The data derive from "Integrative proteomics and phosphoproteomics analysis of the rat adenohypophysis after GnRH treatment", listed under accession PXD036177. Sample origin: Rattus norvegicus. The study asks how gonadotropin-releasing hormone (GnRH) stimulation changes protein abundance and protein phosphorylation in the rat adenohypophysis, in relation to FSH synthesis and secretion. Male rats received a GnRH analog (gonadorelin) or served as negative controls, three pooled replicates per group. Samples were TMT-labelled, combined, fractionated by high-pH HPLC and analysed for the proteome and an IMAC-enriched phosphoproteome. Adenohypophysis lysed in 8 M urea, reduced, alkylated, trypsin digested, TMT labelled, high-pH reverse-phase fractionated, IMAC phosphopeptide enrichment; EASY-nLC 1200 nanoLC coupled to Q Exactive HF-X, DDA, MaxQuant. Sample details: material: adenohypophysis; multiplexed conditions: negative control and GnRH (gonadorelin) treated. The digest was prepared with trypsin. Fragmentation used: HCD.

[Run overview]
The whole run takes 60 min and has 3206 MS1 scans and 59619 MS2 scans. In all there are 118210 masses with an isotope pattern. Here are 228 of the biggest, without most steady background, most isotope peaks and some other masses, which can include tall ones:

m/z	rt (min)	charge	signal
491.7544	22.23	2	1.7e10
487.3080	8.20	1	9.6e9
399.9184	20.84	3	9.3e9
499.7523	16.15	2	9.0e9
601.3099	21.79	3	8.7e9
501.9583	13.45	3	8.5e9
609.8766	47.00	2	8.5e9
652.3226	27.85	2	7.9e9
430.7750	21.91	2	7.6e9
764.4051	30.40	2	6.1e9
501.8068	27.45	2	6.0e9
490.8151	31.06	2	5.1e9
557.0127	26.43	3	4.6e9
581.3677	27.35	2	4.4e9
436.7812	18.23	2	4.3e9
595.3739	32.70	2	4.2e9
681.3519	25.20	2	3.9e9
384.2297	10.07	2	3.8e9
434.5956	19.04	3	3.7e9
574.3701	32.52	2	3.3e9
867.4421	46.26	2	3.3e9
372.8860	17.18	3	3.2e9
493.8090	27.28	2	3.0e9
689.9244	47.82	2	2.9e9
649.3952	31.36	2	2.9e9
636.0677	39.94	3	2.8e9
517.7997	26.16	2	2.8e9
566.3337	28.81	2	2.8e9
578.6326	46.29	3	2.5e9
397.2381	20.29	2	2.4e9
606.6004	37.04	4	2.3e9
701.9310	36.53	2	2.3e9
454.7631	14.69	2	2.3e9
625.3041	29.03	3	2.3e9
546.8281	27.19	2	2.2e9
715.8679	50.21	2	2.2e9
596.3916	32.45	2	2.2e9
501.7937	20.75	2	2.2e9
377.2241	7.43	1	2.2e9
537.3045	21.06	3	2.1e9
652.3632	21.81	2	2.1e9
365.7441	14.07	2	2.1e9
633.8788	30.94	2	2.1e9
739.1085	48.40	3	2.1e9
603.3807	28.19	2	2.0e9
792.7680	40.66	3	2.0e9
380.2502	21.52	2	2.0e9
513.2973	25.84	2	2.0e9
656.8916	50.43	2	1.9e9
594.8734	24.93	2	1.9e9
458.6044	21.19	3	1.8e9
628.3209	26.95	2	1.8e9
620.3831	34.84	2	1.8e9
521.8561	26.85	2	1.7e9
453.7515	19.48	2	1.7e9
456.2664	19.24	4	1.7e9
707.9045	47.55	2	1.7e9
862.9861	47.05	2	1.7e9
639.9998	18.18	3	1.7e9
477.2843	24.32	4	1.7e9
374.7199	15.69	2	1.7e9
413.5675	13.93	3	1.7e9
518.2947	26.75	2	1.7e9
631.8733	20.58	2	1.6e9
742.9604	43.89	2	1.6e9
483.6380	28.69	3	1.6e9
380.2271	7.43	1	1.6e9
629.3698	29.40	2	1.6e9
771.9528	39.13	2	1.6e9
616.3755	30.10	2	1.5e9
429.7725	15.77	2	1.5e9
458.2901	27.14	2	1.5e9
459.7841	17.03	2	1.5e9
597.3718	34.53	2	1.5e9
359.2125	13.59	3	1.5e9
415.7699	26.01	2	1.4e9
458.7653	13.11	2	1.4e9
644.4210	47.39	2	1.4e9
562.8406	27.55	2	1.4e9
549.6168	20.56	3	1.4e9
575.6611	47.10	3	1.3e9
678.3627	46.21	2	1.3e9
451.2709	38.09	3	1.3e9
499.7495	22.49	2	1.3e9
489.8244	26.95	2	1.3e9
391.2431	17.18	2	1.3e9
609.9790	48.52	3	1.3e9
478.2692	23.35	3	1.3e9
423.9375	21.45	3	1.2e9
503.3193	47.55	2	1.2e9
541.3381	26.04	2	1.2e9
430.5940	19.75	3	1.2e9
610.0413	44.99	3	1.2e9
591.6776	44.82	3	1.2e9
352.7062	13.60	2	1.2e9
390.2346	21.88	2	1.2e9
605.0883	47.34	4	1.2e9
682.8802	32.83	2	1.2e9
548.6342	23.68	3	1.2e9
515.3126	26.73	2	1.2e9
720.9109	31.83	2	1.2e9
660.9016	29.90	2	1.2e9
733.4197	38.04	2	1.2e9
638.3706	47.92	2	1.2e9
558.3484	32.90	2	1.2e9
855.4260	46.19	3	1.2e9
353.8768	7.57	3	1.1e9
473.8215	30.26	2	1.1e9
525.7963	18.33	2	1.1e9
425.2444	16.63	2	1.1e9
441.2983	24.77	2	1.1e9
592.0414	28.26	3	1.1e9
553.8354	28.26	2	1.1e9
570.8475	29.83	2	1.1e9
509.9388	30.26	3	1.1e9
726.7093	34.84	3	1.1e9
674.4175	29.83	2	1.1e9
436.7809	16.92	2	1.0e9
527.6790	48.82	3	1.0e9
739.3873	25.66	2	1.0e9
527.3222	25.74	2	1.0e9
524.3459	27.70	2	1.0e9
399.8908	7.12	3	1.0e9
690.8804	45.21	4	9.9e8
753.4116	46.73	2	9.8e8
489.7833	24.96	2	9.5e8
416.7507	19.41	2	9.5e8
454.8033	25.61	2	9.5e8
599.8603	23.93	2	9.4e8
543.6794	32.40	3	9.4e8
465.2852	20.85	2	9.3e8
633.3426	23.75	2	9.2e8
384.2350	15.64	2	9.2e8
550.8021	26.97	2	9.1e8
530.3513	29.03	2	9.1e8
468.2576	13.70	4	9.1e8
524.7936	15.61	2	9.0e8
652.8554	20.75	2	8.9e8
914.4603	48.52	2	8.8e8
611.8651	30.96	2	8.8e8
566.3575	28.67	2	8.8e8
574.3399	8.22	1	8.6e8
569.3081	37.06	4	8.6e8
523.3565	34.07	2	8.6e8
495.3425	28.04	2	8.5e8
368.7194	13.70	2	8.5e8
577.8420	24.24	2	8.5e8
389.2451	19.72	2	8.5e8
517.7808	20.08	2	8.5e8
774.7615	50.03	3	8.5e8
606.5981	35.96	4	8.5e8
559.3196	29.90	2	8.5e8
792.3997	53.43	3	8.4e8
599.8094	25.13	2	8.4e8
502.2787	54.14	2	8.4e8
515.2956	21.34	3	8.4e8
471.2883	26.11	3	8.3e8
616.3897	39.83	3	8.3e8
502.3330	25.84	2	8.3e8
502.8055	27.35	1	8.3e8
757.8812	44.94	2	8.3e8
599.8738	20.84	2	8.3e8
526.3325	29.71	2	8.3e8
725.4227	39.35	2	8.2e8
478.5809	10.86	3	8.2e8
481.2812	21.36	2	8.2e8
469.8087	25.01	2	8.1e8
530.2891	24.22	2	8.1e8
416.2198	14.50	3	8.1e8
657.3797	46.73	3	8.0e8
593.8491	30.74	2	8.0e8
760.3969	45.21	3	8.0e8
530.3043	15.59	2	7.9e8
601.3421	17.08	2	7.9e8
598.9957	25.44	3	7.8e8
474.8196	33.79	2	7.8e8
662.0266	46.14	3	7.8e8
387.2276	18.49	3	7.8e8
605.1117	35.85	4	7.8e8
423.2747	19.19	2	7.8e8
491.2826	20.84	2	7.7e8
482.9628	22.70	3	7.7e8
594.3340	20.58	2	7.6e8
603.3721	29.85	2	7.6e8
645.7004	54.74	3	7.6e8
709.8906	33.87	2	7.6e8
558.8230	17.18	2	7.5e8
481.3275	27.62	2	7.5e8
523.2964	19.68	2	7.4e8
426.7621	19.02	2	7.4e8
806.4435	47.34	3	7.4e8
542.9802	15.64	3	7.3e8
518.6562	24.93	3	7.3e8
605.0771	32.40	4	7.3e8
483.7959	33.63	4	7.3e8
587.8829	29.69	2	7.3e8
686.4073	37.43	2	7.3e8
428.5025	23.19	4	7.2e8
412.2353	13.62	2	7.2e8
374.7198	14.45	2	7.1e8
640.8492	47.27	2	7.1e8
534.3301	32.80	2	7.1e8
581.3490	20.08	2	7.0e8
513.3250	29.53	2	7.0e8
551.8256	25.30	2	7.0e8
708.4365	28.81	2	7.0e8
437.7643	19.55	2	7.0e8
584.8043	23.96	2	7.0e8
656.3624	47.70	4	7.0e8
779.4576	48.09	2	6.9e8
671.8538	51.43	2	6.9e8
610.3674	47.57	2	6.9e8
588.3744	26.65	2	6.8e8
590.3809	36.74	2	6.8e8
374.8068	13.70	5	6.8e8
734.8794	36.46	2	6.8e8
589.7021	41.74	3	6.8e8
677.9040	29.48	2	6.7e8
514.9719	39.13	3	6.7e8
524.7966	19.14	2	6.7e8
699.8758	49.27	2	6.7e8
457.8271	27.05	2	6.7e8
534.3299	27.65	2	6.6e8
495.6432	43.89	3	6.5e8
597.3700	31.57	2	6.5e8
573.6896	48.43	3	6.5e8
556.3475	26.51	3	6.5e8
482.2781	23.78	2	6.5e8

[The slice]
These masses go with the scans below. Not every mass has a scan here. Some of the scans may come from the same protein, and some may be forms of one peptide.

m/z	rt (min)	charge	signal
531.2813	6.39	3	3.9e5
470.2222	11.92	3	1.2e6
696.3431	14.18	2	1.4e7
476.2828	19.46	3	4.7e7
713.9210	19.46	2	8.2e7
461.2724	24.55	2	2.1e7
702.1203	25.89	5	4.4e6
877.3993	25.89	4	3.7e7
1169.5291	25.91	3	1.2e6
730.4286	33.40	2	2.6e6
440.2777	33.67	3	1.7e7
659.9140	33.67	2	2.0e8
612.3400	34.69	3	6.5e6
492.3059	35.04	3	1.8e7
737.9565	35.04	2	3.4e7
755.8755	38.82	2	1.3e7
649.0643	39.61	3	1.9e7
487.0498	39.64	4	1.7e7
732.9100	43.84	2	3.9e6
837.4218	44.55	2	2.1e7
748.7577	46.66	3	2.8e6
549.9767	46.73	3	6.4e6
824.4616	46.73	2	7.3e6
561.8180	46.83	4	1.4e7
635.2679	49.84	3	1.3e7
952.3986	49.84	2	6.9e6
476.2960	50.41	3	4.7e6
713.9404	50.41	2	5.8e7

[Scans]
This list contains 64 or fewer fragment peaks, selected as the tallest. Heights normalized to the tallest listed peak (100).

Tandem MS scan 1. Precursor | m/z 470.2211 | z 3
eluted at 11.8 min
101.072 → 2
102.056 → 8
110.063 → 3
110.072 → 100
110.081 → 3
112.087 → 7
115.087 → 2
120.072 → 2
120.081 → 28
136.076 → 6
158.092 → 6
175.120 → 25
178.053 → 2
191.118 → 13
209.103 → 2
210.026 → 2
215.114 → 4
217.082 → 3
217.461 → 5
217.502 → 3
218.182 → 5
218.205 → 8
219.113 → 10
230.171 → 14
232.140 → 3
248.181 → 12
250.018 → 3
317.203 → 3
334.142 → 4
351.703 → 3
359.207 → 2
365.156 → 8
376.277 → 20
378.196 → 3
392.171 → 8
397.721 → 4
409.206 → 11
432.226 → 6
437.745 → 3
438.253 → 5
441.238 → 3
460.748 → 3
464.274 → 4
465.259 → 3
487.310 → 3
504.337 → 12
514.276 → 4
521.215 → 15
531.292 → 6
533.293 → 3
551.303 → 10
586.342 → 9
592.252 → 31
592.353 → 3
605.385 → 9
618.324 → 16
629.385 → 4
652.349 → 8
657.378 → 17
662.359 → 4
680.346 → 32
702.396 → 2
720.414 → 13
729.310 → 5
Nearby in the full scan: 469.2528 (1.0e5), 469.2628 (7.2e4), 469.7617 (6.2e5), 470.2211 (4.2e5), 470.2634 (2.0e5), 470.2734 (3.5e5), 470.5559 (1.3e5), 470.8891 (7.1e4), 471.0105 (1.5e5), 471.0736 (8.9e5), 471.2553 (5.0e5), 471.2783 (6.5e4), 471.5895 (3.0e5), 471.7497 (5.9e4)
What each peak is: imm. E at 102.056, imm. H at 110.072, imm. R-NH3 at 112.087, imm. F at 120.081, y1-NH3 at 158.092, y1 at 175.120, internal-HA at 209.103, y2-NH3 at 215.114, internal-SE at 217.082, whole tag at 230.171, y2 at 232.140, b1 at 317.203, y6++ at 365.156, y3 at 392.171, b5++ at 409.206, b2 at 464.274, y4 at 521.215, b3-H2O at 533.293, b3 at 551.303, y5 at 592.252, a4 at 652.349, b4 at 680.346, y6 at 729.310
What it could be:
  (tmt)-SFSEHAEC(cam)GR, probability 0.99
Source protein: N-terminal asparagine amidase (Ntan1, A0ABK0L785)

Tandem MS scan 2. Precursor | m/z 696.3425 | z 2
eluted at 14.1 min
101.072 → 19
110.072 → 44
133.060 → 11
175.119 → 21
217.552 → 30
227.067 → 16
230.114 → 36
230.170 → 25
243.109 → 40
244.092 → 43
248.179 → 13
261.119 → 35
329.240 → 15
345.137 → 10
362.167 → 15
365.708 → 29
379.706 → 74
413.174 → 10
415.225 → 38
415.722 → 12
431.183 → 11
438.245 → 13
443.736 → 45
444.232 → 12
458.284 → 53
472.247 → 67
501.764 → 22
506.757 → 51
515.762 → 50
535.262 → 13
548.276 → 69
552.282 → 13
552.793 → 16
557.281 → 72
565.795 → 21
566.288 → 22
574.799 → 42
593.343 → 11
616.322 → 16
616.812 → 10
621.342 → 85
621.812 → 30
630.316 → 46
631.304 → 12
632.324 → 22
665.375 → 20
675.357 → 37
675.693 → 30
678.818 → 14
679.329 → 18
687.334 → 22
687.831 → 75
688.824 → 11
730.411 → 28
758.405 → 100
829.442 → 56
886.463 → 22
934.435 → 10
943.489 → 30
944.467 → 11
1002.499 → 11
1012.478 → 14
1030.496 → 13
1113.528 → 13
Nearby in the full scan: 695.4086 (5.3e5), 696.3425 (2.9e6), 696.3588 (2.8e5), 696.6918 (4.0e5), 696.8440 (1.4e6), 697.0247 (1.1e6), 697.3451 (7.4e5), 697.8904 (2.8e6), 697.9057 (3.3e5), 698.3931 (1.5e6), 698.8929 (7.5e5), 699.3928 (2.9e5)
What each peak is: imm. Q at 101.072, imm. H at 110.072, y1 at 133.060, internal-TQ at 230.114, whole tag at 230.170, y2-H2O at 243.109, y2-NH3 at 244.092, y2 at 261.119, b1 at 329.240, y3-NH3 at 345.137, y3 at 362.167, b5++ at 415.225, y4-H2O at 431.183, b6++ at 443.736, b2 at 458.284, b7++ at 472.247, b8-H2O++ at 506.757, b8++ at 515.762, b9-H2O++ at 557.281, b9++ at 566.288, a3 at 593.343, b3 at 621.342, b10++ at 630.316, p-H2O++ at 687.334, p-NH3++ at 687.831, a4 at 730.411, b4 at 758.405, b5 at 829.442, b6 at 886.463, b7 at 943.489
What it could be:
  (tmt)-VEYHAGGSTQN, probability 0.99
Source protein: Adenosine kinase (Adk, Q64640)

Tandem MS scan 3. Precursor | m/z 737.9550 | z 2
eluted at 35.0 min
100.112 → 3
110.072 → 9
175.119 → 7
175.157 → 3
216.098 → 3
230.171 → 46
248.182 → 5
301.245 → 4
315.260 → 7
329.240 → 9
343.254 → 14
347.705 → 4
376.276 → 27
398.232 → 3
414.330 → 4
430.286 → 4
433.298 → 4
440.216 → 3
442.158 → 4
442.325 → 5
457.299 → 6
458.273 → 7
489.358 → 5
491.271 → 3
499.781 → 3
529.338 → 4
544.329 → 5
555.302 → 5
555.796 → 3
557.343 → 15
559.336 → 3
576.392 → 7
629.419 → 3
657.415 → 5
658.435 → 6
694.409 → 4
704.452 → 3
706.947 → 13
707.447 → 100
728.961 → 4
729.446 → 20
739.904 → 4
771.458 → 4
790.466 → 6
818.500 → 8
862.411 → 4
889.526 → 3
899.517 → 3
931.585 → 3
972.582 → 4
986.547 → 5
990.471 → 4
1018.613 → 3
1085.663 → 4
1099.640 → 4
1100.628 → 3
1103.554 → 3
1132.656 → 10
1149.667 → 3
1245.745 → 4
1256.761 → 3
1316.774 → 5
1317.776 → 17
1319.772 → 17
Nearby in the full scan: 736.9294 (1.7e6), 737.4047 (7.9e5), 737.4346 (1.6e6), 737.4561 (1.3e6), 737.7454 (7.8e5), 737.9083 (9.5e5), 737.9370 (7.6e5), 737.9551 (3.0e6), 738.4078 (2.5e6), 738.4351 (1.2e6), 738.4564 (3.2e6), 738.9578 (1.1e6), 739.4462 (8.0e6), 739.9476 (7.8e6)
What each peak is: whole tag at 230.171, a1 at 315.260, b1 at 343.254, y1 at 376.276, b2 at 457.299, y2 at 489.358, b3 at 544.329, y3 at 576.392, a4 at 629.419, b4 at 657.415, y4 at 704.452, p-H2O++ at 728.961, p-NH3++ at 729.446, b5 at 771.458, y5 at 818.500, b6 at 899.517, y6 at 931.585, b7 at 986.547, y7 at 1018.613, b8 at 1099.640, y8 at 1132.656
What it could be:
  (tmt)-INSLNQSIK(tmt), probability 0.99
Source protein: Armadillo repeat-containing protein 10 (Armc10, B1WBW4)
Looks chimeric with: (tmt)-DLVHTEGQLQNEEIMAR, charge 3, m/z 738.05; its peaks: y1 at 175.119, b4 at 694.409, y7 at 862.411, y8 at 990.471, y9 at 1103.554

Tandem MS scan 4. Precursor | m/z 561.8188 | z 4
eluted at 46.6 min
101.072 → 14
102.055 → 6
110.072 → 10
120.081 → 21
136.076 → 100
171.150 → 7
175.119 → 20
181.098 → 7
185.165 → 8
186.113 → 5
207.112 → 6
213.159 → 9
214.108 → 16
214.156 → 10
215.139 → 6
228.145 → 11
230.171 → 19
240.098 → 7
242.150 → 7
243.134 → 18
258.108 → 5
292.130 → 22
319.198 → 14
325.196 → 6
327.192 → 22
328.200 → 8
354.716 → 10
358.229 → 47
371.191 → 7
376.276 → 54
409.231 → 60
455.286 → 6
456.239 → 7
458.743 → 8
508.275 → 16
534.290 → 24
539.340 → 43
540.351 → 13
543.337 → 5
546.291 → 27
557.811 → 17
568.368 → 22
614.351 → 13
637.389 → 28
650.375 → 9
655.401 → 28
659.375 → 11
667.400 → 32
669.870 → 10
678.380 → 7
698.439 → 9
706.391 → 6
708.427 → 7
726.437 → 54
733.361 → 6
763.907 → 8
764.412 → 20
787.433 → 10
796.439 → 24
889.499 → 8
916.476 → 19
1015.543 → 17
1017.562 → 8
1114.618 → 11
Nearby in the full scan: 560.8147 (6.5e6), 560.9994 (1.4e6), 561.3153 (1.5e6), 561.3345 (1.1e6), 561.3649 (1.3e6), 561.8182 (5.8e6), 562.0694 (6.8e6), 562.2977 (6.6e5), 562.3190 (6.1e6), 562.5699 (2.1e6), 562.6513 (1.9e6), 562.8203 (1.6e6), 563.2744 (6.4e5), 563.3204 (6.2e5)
What each peak is: imm. Q at 101.072, imm. E at 102.055, imm. H at 110.072, imm. Y at 136.076, y1 at 175.119, internal-IV-CO at 185.165, internal-IV at 213.159, internal-QI-CO at 214.156, whole tag at 230.171, internal-EQ-H2O at 240.098, internal-QI at 242.150, internal-EQ at 258.108, internal-YQ at 292.130, b2 at 358.229, internal-EQL at 371.191, y3 at 409.231, b3 at 455.286, y7++ at 458.743, y8++ at 508.275, y4 at 546.291, y9++ at 557.811, b4 at 568.368, y10++ at 614.351, b5-H2O at 637.389, b5 at 655.401, y5 at 659.375, y11-NH3++ at 669.870, y11++ at 678.380, a6 at 698.439, b6-H2O at 708.427, b6 at 726.437, y6 at 787.433, b7 at 889.499, y7 at 916.476, y8 at 1015.543, b8 at 1017.562, y9 at 1114.618
What it could be:
  (tmt)-GAPISAYQIVVEQLHPHR, probability 0.99
Source protein: protein-tyrosine-phosphatase (Ptprk, A0ABK0LF19)

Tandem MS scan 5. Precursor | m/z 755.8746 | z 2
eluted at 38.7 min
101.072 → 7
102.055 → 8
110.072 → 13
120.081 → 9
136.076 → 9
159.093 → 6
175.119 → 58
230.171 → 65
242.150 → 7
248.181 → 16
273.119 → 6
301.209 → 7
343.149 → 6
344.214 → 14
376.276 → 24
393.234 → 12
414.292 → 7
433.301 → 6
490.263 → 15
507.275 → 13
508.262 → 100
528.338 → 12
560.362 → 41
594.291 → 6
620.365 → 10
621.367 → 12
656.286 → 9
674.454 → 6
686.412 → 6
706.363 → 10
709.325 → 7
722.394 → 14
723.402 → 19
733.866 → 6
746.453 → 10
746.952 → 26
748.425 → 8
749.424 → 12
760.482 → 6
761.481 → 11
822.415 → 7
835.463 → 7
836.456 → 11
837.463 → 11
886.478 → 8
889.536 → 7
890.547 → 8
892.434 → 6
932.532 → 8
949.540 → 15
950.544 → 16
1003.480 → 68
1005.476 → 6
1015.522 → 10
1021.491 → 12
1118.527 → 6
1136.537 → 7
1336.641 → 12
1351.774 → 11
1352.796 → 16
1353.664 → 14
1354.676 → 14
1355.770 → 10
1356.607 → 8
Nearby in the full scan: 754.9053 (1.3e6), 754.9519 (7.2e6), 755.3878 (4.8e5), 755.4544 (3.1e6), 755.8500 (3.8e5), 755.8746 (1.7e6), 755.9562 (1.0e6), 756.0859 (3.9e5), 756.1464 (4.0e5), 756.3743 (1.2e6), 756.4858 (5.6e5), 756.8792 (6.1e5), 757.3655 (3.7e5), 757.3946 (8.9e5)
What each peak is: imm. E at 102.055, imm. Y at 136.076, imm. W at 159.093, y1 at 175.119, whole tag at 230.171, y2-NH3 at 273.119, b1 at 393.234, y4 at 490.263, b2 at 508.262, b4 at 706.363, b5 at 892.434, y8 at 1003.480, b6 at 1021.491, y9 at 1118.527, b9 at 1336.641
What it could be:
  (tmt)-YDPTWESLDR, probability 0.99
Source protein: Plasma alpha-L-fucosidase (Fuca2, Q6AYS4)

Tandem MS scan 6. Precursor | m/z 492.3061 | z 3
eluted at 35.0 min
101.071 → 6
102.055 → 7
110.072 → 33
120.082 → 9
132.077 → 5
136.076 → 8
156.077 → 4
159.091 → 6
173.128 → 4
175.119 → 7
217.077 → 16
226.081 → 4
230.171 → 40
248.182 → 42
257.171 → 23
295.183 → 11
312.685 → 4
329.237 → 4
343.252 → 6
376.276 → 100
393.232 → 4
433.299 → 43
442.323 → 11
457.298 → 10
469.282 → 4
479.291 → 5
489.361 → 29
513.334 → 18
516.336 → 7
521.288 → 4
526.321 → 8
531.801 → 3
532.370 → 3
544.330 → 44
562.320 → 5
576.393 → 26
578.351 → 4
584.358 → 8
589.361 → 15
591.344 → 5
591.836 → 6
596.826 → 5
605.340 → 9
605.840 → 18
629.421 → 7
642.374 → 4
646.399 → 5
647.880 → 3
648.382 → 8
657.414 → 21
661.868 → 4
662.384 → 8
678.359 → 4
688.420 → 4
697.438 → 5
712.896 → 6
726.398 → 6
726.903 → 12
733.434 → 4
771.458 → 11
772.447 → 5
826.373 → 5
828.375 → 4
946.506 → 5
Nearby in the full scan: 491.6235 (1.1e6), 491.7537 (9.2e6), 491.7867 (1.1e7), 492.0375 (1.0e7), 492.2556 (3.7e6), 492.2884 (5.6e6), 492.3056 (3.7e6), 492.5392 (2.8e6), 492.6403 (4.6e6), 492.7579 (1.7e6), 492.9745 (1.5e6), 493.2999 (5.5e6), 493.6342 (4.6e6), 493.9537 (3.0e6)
The same neutral mass as scan 3, at another charge and at about the same time. Shared peaks include scan 3's b1, b2, b3, b4, b5, y1, y2 and y3.
What each peak is: imm. Q at 101.071, whole tag at 230.171, b1 at 343.252, y1 at 376.276, b2 at 457.298, y2 at 489.361, a3 at 516.336, b3-H2O at 526.321, b3 at 544.330, y3 at 576.393, a4 at 629.421, b4 at 657.414, b5 at 771.458
What it could be:
  (tmt)-INSLNQSIK(tmt), probability 0.99
Source protein: Armadillo repeat-containing protein 10 (Armc10, B1WBW4)

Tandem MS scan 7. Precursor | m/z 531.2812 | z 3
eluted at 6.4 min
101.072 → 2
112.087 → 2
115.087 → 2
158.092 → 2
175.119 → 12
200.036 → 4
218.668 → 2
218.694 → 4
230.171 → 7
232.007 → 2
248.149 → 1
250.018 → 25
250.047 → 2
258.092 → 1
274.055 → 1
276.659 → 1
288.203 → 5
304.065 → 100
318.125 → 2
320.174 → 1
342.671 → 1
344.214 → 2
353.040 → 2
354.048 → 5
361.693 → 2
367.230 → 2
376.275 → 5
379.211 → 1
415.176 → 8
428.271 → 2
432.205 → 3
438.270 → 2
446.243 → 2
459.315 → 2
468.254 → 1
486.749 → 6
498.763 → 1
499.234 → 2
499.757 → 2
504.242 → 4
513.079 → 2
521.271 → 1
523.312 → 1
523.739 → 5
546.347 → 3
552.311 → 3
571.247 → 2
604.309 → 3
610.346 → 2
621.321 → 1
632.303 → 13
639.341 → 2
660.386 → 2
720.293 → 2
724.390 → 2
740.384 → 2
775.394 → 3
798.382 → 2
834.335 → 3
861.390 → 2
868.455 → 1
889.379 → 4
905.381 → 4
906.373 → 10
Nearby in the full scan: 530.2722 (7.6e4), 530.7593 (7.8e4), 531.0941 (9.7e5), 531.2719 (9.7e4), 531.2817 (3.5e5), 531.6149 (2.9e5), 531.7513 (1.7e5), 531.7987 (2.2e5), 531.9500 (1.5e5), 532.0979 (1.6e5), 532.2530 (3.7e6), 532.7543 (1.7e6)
What each peak is: imm. Q at 101.072, whole tag at 230.171, b3++ at 248.149, b4++ at 276.659, b5++ at 320.174, b6-H2O++ at 361.693, b1 at 367.230, y1 at 376.275, b2 at 438.270, y2-CH4SO at 459.315, y2 at 523.312, y3-CH4SO at 546.347, b4 at 552.311, y10-H2O++ at 604.309, y3 at 610.346, b5-H2O at 621.321, b5 at 639.341, y4-CH4SO at 660.386, y4 at 724.390, b6 at 740.384, b7 at 868.455
What it could be:
  (tmt)-HAGGSTQNSM(ox)K(tmt), probability 0.90
Source protein: Adenosine kinase (Adk, Q64640)

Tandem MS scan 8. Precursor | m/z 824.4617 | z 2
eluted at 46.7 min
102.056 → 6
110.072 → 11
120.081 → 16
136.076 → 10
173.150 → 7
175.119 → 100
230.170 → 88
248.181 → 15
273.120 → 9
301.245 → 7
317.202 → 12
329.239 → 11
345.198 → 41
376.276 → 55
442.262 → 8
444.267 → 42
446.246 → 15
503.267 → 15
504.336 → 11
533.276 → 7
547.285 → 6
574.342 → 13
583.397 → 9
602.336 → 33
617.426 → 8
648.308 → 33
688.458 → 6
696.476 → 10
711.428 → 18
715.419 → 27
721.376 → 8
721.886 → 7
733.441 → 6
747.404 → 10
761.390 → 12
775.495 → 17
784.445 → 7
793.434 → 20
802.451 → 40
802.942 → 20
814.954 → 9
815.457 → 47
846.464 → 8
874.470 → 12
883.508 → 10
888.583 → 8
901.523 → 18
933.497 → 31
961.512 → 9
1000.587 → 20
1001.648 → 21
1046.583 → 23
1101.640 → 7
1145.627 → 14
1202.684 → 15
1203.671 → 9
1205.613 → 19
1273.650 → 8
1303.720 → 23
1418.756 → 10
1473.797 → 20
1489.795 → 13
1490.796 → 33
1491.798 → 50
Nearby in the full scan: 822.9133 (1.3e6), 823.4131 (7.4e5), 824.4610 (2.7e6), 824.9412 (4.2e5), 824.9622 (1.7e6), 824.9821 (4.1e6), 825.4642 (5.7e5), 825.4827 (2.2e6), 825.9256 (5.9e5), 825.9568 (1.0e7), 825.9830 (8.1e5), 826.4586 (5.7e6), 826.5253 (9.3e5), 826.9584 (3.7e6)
What each peak is: y1 at 175.119, whole tag at 230.170, y2-NH3 at 273.120, a1 at 317.202, b1 at 345.198, b2 at 446.246, b3 at 503.267, y5 at 547.285, a4 at 574.342, b4 at 602.336, b5 at 715.419, y7 at 747.404, b6-H2O at 784.445, b6 at 802.451, p-H2O++ at 815.457, y8 at 846.464, b7-H2O at 883.508, b7 at 901.523, y9 at 933.497, b8 at 1000.587, y10 at 1046.583, b9 at 1101.640, y12 at 1202.684, y13 at 1303.720, b13 at 1473.797
What it could be:
  (tmt)-DTGVISVVTSGLDR, probability 0.99
Source protein: Cadherin-1 (Cdh1, Q9R0T4)

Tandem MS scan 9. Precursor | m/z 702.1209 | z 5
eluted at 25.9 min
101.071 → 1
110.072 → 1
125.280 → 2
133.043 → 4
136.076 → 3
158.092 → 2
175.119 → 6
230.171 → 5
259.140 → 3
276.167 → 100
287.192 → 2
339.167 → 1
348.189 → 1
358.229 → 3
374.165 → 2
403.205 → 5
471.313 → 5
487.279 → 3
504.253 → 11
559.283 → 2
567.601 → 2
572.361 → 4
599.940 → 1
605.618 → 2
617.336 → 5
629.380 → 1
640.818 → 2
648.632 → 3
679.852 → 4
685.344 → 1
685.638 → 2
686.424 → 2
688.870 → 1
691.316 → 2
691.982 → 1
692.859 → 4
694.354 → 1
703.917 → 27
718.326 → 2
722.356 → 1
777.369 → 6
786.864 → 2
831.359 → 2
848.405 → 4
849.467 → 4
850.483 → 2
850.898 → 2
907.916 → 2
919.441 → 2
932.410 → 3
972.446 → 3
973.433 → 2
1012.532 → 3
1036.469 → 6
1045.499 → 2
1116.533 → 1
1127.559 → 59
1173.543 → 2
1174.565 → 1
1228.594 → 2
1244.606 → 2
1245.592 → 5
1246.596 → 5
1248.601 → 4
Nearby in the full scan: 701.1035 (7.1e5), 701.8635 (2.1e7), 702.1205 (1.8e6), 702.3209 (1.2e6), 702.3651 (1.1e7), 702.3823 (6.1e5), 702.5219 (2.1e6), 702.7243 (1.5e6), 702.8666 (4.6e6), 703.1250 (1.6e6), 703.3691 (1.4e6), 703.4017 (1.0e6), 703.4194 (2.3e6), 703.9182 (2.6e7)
What each peak is: imm. Q at 101.071, imm. H at 110.072, imm. C(cam) at 133.043, imm. Y at 136.076, y1-NH3 at 158.092, y1 at 175.119, whole tag at 230.171, b5++ at 348.189, y4 at 403.205, b3 at 487.279, y5 at 504.253, b9++ at 559.283, b13+++ at 567.601, b14+++ at 605.618, y6 at 617.336, b10++ at 640.818, b15+++ at 648.632, b16+++ at 691.316, y14++ at 718.326, b11++ at 722.356, y7 at 777.369, b12++ at 786.864, y8 at 848.405, b13++ at 850.898, b14++ at 907.916, y9 at 919.441, b15++ at 972.446, b16++ at 1036.469
What it could be:
  (tmt)-AADAHVDAHYYEQNEQPTGTC(cam)AAC(cam)ITGGNR, probability 0.99
Source protein: Adenosine kinase (Adk, Q64640)

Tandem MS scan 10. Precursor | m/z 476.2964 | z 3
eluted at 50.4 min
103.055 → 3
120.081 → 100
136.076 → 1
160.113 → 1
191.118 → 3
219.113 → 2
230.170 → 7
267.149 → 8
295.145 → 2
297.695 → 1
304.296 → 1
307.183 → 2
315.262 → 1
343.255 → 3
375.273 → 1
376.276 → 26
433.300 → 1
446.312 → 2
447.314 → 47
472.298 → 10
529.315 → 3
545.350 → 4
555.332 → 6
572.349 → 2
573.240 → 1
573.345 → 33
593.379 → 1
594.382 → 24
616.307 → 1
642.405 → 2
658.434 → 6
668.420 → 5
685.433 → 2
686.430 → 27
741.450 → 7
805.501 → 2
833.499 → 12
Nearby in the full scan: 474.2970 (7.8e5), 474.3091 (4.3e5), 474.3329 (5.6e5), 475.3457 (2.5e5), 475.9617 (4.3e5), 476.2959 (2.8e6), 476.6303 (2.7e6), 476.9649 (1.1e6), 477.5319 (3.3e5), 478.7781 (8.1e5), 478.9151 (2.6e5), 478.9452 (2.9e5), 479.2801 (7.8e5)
What each peak is: imm. F at 120.081, internal-FA-CO at 191.118, internal-FA at 219.113, whole tag at 230.170, internal-FF-CO at 267.149, internal-FF at 295.145, y3++ at 297.695, a1 at 315.262, b1 at 343.255, y1 at 376.276, y2 at 447.314, b2 at 472.298, a3 at 545.350, b3-H2O at 555.332, b3 at 573.345, y3 at 594.382, a4 at 658.434, b4-H2O at 668.420, b4 at 686.430, y4 at 741.450, a5 at 805.501, b5 at 833.499
What it could be:
  (tmt)-LETIFFAK(tmt), probability 0.99
Source protein: Ubiquitin carboxyl-terminal hydrolase (Uchl5, A0ABK0LGX9)

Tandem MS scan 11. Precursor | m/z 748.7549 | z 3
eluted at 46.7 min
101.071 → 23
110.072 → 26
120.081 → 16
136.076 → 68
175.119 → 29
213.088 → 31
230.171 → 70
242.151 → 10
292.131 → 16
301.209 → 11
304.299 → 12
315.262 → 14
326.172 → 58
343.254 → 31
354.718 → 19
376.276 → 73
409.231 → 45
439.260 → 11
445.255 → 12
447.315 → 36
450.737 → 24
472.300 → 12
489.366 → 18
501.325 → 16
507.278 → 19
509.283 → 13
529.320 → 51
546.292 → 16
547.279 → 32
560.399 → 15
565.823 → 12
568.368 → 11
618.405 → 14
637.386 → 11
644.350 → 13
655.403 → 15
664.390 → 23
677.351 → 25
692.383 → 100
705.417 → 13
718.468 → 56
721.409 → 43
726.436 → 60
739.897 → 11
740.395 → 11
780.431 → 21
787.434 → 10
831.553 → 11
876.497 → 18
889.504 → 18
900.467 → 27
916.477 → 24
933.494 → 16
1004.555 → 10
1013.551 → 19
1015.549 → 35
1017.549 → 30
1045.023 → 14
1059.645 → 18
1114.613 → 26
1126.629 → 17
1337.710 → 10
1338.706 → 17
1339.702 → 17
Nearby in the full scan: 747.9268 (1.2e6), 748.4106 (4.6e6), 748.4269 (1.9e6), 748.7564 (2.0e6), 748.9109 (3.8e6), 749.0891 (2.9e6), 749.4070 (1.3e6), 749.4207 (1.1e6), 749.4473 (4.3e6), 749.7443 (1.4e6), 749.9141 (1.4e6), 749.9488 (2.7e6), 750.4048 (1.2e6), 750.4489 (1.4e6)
Same neutral mass as scan 4, at another charge and at about the same time. Shared peaks include scan 4's b8, y1, y3, y4, y6, y7, y8 and y9.
What each peak is: imm. Q at 101.071, imm. H at 110.072, imm. Y at 136.076, y1 at 175.119, whole tag at 230.171, y3 at 409.231, y4 at 546.292, b4 at 568.368, b5-H2O at 637.386, b5 at 655.403, b6 at 726.436, y6 at 787.434, b7 at 889.504, y7 at 916.477, y8 at 1015.549, b8 at 1017.549, y9 at 1114.613
What it could be:
  (tmt)-GAPISAYQIVVEQLHPHR, probability 0.99
Source protein: protein-tyrosine-phosphatase (Ptprk, A0ABK0LF19)

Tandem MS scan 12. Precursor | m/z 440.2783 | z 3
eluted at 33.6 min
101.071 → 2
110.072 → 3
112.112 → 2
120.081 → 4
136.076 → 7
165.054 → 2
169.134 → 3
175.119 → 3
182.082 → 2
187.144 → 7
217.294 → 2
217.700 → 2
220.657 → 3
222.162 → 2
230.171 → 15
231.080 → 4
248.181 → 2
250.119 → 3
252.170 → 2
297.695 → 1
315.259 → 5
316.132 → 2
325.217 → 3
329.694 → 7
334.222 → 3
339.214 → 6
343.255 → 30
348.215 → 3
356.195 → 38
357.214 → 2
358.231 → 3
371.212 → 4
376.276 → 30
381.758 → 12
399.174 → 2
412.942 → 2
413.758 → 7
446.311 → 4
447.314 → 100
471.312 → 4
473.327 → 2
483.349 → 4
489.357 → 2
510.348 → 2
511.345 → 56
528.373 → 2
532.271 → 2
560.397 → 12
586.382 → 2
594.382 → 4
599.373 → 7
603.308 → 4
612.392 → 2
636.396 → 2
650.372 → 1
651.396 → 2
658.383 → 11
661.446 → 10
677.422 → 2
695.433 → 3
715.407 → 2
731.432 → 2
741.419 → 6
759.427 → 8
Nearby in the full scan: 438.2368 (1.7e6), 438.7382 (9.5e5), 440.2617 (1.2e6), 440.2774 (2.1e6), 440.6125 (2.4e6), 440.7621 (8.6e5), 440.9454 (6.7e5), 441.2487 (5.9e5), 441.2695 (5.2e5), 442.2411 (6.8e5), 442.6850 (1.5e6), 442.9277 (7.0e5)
What each peak is: whole tag at 230.171, a1 at 315.259, internal-PAM(ox) at 316.132, b1 at 343.255, y1 at 376.276, y2 at 447.314, a3 at 483.349, b3 at 511.345, y3 at 560.397, b4-CH4SO at 594.382, b4 at 658.383, y4 at 661.446, b5-CH4SO at 695.433, a5 at 731.432, b5-H2O at 741.419, b5 at 759.427
What it could be:
  (tmt)-IPAM(ox)TIAK(tmt), probability 0.99
Source protein: 60 kDa heat shock protein, mitochondrial (Hspd1, P63039)

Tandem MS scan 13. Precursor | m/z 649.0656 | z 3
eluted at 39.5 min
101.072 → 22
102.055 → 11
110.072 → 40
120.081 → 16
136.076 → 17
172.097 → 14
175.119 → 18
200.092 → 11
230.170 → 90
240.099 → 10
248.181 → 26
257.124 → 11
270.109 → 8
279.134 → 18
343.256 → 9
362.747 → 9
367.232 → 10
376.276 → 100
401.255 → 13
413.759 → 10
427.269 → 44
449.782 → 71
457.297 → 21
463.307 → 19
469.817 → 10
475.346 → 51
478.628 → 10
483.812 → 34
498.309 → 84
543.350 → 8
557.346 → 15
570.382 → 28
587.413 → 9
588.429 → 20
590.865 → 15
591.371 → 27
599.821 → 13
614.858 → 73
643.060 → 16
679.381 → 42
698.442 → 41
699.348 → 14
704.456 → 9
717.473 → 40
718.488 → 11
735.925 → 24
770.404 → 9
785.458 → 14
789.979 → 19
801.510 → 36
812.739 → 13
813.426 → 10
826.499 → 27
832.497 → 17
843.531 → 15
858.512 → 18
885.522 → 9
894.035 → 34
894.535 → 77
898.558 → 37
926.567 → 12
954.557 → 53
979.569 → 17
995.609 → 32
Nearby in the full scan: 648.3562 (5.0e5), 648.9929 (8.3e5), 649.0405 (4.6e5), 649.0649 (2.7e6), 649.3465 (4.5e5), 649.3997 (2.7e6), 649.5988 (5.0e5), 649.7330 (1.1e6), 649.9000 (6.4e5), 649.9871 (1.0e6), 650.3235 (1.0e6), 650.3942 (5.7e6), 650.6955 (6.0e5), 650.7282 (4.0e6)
What each peak is: imm. E at 102.055, imm. H at 110.072, imm. F at 120.081, whole tag at 230.170, b2++ at 362.747, b1 at 367.232, y1 at 376.276, b3++ at 427.269, y2 at 475.346, b4++ at 483.812, b5++ at 557.346, y3 at 588.429, b6++ at 614.858, p-H2O+++ at 643.060, b7++ at 679.381, y4 at 717.473, b8++ at 735.925, b9++ at 785.458, y9++ at 789.979, y5 at 832.497, y6 at 979.569
What it could be:
  (tmt)-HK(tmt)ELFDELVK(tmt), probability 0.99
Source protein: Adenosine kinase (Adk, Q64640)

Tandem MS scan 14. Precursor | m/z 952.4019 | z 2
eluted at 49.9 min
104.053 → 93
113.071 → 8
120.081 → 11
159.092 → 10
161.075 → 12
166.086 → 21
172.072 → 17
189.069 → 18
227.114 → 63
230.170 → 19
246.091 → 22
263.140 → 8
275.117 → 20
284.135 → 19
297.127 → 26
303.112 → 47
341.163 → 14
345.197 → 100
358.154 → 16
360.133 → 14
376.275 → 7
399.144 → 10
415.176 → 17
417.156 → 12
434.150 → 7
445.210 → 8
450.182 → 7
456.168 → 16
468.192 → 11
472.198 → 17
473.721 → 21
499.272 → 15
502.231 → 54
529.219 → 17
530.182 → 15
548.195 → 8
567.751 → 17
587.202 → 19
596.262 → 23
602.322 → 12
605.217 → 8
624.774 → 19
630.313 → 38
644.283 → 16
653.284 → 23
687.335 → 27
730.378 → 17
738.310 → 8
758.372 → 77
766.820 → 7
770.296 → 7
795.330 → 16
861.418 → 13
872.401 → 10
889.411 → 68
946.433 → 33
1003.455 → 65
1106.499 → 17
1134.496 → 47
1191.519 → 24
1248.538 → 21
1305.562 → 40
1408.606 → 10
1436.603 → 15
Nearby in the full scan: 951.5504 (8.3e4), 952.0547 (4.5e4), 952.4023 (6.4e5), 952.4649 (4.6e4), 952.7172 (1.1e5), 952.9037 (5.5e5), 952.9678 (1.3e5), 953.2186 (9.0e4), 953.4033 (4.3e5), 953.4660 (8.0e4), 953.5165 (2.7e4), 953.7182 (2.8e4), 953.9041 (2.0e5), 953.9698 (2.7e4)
What each peak is: imm. M at 104.053, imm. F at 120.081, internal-GM-CO at 161.075, y1 at 166.086, internal-GGG at 172.072, internal-GM at 189.069, whole tag at 230.170, internal-GMG at 246.091, y2 at 297.127, internal-GGMG at 303.112, b1 at 345.197, y5 at 468.192, b3 at 499.272, a4 at 602.322, b4 at 630.313, b5 at 687.335, a6 at 730.378, b6 at 758.372, y9 at 770.296, a7 at 861.418, b7 at 889.411, b8 at 946.433, b9 at 1003.455, a10 at 1106.499, b10 at 1134.496, b11 at 1191.519, b12 at 1248.538, b13 at 1305.562, a14 at 1408.606, b14 at 1436.603
What it could be:
  (tmt)-DPGMGAMGGMGGGMGGGMF, probability 0.99
Source protein: 60 kDa heat shock protein, mitochondrial (Hspd1, P63039)

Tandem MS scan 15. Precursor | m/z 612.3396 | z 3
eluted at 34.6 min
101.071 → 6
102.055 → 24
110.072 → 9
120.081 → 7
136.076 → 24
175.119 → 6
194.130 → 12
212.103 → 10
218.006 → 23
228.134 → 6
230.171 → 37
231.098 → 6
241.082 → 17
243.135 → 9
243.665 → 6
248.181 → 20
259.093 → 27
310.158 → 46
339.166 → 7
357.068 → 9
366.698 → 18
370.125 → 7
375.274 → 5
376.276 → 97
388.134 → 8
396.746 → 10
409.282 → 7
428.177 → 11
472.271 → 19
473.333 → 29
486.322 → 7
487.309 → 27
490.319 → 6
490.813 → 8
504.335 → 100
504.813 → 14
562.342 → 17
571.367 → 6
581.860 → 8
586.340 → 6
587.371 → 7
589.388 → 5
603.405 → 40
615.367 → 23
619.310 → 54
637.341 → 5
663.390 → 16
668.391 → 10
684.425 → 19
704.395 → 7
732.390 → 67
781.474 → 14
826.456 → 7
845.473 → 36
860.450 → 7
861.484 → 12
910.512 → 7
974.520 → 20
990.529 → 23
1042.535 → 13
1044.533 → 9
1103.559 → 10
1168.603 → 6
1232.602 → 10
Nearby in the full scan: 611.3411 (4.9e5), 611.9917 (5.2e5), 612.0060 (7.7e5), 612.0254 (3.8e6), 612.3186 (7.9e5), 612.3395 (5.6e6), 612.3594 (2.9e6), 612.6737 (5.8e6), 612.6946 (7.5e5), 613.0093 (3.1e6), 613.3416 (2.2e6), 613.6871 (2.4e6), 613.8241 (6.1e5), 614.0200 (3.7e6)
What each peak is: imm. Q at 101.071, imm. E at 102.055, internal-VQ at 228.134, whole tag at 230.171, internal-EE-CO at 231.098, internal-EE-H2O at 241.082, internal-IE at 243.135, internal-EE at 259.093, internal-EEE-H2O at 370.125, y1 at 376.276, internal-EEE at 388.134, b2 at 472.271, y2-H2O at 486.322, y2-NH3 at 487.309, y2 at 504.335, y3 at 603.405, b3 at 619.310, b4-CH4SO at 668.391, a4 at 704.395, b4 at 732.390, b5-CH4SO at 781.474, b5 at 845.473, y5 at 861.484, b6 at 974.520, y6 at 990.529, b7 at 1103.559, b8-CH4SO at 1168.603, b8 at 1232.602
What it could be:
  (tmt)-NQM(ox)LIEEEVQK(tmt), probability 0.99
Source protein: Ubiquitin carboxyl-terminal hydrolase (Uchl5, A0ABK0LGX9)

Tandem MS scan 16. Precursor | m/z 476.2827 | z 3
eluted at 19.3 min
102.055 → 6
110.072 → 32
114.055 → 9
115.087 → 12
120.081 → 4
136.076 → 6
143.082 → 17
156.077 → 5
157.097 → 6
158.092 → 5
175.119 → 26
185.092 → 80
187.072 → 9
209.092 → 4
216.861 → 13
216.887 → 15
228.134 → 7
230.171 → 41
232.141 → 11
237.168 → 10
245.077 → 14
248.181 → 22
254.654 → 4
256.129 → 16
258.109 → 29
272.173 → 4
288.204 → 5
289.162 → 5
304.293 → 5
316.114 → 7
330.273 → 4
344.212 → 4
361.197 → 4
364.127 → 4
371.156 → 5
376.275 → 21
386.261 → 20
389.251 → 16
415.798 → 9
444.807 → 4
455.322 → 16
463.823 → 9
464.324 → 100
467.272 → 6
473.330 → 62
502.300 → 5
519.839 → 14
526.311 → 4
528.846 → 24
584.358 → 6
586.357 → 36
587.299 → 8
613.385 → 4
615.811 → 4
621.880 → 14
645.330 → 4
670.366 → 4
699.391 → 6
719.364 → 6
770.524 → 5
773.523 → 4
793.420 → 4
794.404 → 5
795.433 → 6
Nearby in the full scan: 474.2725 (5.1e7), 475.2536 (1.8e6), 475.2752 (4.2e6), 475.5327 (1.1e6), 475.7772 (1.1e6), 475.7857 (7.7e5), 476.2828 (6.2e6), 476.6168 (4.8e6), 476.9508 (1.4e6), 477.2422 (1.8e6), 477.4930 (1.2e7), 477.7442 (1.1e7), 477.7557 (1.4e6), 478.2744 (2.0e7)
What each peak is: imm. E at 102.055, b1 at 114.055, internal-AA-CO at 115.087, internal-AA at 143.082, a2 at 157.097, b2 at 185.092, internal-AD at 187.072, a3 at 228.134, whole tag at 230.171, y2++ at 237.168, internal-DE at 245.077, b3 at 256.129, internal-AAD at 258.109, internal-ADE at 316.114, b4 at 371.156, y1 at 376.275, y3++ at 415.798, y2-H2O at 455.322, y4++ at 464.324, y2 at 473.330, y5-H2O++ at 519.839, y5++ at 528.846, internal-EPK(tmt) at 584.358, y6++ at 586.357, y7++ at 621.880, internal-DEPK(tmt) at 699.391
What it could be:
  (ac)-AAADEPK(tmt)PK(tmt), probability 0.99
Source protein: Adenosine kinase (Adk, Q64640)

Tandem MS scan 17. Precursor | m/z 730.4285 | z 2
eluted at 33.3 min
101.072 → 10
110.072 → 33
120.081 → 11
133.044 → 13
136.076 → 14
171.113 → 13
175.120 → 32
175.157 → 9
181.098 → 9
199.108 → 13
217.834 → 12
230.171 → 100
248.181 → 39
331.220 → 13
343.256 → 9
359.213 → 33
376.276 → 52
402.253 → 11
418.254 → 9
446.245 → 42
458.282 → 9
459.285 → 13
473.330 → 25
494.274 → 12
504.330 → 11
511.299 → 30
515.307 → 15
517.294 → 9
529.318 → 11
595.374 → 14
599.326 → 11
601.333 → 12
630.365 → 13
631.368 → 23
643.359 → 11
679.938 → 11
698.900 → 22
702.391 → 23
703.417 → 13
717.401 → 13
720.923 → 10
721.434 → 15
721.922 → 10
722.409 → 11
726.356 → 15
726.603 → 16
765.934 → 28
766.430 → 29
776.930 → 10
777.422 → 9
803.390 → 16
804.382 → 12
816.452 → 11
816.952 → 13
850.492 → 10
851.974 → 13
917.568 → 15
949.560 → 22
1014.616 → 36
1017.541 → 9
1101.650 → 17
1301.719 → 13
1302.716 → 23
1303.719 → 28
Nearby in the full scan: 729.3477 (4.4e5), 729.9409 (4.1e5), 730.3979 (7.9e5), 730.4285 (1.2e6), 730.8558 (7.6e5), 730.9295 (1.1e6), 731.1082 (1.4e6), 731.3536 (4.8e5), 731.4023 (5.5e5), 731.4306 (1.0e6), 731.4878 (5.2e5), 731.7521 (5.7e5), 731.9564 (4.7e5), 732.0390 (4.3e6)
What each peak is: y1 at 175.120, whole tag at 230.171, a1 at 331.220, b1 at 359.213, a2 at 418.254, b2 at 446.245, y9++ at 459.285, y5-NH3 at 494.274, y5 at 511.299, a3 at 515.307, p-H2O++ at 721.434, p-NH3++ at 721.922, b6 at 850.492, y9 at 917.568, b7 at 949.560, y10 at 1014.616, y11 at 1101.650
What it could be:
  (tmt)-ESPPPLVPPAAR, probability 0.99
Source protein: Methylosome protein WDR77 (Wdr77, Q4QR85)

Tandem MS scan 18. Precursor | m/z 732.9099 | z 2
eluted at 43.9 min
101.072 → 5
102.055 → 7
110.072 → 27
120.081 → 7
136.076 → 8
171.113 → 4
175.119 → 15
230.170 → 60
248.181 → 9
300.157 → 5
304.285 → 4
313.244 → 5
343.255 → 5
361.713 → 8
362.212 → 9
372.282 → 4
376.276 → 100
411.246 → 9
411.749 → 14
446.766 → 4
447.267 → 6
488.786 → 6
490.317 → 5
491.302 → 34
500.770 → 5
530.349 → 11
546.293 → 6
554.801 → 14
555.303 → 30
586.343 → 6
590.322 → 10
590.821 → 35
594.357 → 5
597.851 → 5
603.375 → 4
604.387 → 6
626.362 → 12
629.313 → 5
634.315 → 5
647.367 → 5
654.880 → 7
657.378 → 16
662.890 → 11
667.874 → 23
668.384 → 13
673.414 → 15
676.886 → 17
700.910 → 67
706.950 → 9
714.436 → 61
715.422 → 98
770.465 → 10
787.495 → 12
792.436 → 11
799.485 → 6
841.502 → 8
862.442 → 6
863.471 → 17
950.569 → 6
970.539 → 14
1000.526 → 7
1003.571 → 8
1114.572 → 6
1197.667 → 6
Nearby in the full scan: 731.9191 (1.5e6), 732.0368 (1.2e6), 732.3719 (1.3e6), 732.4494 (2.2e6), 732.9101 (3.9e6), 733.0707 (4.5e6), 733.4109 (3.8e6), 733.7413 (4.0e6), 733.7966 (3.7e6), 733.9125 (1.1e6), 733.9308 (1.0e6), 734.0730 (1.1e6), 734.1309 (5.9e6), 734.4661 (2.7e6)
What each peak is: none made
What it could be: not identified

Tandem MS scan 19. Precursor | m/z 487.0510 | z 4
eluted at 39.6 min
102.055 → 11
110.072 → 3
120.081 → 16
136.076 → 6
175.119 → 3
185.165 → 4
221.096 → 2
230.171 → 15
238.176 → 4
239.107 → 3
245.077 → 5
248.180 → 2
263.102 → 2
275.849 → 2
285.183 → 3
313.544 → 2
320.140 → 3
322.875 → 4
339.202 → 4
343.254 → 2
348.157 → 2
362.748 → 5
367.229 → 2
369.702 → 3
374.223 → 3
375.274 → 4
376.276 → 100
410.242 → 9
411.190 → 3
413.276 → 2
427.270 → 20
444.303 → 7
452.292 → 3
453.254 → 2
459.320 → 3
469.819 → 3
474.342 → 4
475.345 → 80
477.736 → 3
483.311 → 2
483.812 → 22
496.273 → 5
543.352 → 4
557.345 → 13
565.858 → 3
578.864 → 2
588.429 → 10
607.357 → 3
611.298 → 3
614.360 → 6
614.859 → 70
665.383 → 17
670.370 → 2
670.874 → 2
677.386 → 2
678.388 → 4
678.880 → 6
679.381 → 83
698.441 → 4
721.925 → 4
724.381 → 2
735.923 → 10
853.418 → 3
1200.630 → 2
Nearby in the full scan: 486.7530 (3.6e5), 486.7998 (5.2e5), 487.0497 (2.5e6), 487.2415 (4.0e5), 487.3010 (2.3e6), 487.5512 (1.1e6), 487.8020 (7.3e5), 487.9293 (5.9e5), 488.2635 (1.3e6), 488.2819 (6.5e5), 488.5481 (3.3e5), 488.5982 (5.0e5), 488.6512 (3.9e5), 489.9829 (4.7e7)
Same neutral mass as scan 13, in a different charge state and at about the same time. Shared peaks include that scan's b4++, b5++, b6++, b7++, b8++, y1, y2 and y3.
What each peak is: imm. E at 102.055, imm. H at 110.072, imm. F at 120.081, whole tag at 230.171, y2++ at 238.176, internal-DE at 245.077, internal-FD at 263.102, b3+++ at 285.183, b4+++ at 322.875, b2++ at 362.748, b1 at 367.229, y1 at 376.276, b6+++ at 410.242, b3++ at 427.270, b7+++ at 453.254, y2 at 475.345, b4++ at 483.812, b5++ at 557.345, y3 at 588.429, b6++ at 614.859, b7-H2O++ at 670.370, b7-H2O++ iso1 at 670.874, b7++ at 679.381, b8++ at 735.923
What it could be:
  (tmt)-HK(tmt)ELFDELVK(tmt), probability 0.99
Source protein: Adenosine kinase (Adk, Q64640)

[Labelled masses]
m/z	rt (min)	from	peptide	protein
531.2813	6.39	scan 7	(tmt)-HAGGSTQNSM(ox)K(tmt)	Adk
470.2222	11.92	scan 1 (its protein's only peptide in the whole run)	(tmt)-SFSEHAEC(cam)GR	Ntan1 (rests on one peptide)
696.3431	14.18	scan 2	(tmt)-VEYHAGGSTQN	Adk
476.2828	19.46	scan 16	(ac)-AAADEPK(tmt)PK(tmt)	Adk
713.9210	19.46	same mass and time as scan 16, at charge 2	(ac)-AAADEPK(tmt)PK(tmt)	Adk
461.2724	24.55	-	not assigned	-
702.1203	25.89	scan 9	(tmt)-AADAHVDAHYYEQNEQPTGTC(cam)AAC(cam)ITGGNR	Adk
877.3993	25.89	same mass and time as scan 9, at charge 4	(tmt)-AADAHVDAHYYEQNEQPTGTC(cam)AAC(cam)ITGGNR	Adk
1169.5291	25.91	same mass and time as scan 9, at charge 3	(tmt)-AADAHVDAHYYEQNEQPTGTC(cam)AAC(cam)ITGGNR	Adk
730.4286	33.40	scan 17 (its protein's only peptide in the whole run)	(tmt)-ESPPPLVPPAAR	Wdr77 (rests on one peptide)
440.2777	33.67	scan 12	(tmt)-IPAM(ox)TIAK(tmt)	Hspd1
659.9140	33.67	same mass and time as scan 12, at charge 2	(tmt)-IPAM(ox)TIAK(tmt)	Hspd1
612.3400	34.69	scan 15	(tmt)-NQM(ox)LIEEEVQK(tmt)	Uchl5
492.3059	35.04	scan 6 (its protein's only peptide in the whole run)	(tmt)-INSLNQSIK(tmt)	Armc10 (rests on one peptide)
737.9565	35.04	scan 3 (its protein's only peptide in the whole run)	(tmt)-INSLNQSIK(tmt)	Armc10 (rests on one peptide)
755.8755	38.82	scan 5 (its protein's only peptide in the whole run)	(tmt)-YDPTWESLDR	Fuca2 (rests on one peptide)
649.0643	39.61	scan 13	(tmt)-HK(tmt)ELFDELVK(tmt)	Adk
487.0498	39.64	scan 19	(tmt)-HK(tmt)ELFDELVK(tmt)	Adk
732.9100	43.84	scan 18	not assigned	-
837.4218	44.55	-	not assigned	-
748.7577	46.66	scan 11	(tmt)-GAPISAYQIVVEQLHPHR	Ptprk
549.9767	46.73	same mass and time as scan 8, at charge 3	(tmt)-DTGVISVVTSGLDR	Cdh1
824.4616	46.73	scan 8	(tmt)-DTGVISVVTSGLDR	Cdh1
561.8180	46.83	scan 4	(tmt)-GAPISAYQIVVEQLHPHR	Ptprk
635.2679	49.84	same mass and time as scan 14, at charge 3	(tmt)-DPGMGAMGGMGGGMGGGMF	Hspd1
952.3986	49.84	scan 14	(tmt)-DPGMGAMGGMGGGMGGGMF	Hspd1
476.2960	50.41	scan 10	(tmt)-LETIFFAK(tmt)	Uchl5
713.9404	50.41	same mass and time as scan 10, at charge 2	(tmt)-LETIFFAK(tmt)	Uchl5

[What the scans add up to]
- Scans 2, 7, 9, 13, 16 and 19: 5 peptides of Adenosine kinase (Adk, Q64640). These scans cover residues 2-10, 61-70, 74-87 and 119-148 of its 361 residues.
- Scans 10 and 15: 2 peptides of Ubiquitin carboxyl-terminal hydrolase (Uchl5, A0ABK0LGX9). These scans cover residues 51-58 and 269-279 of its 331 residues.
- Scans 12 and 14: 2 peptides of 60 kDa heat shock protein, mitochondrial (Hspd1, P63039). These scans cover residues 474-481 and 555-573 of its 573 residues.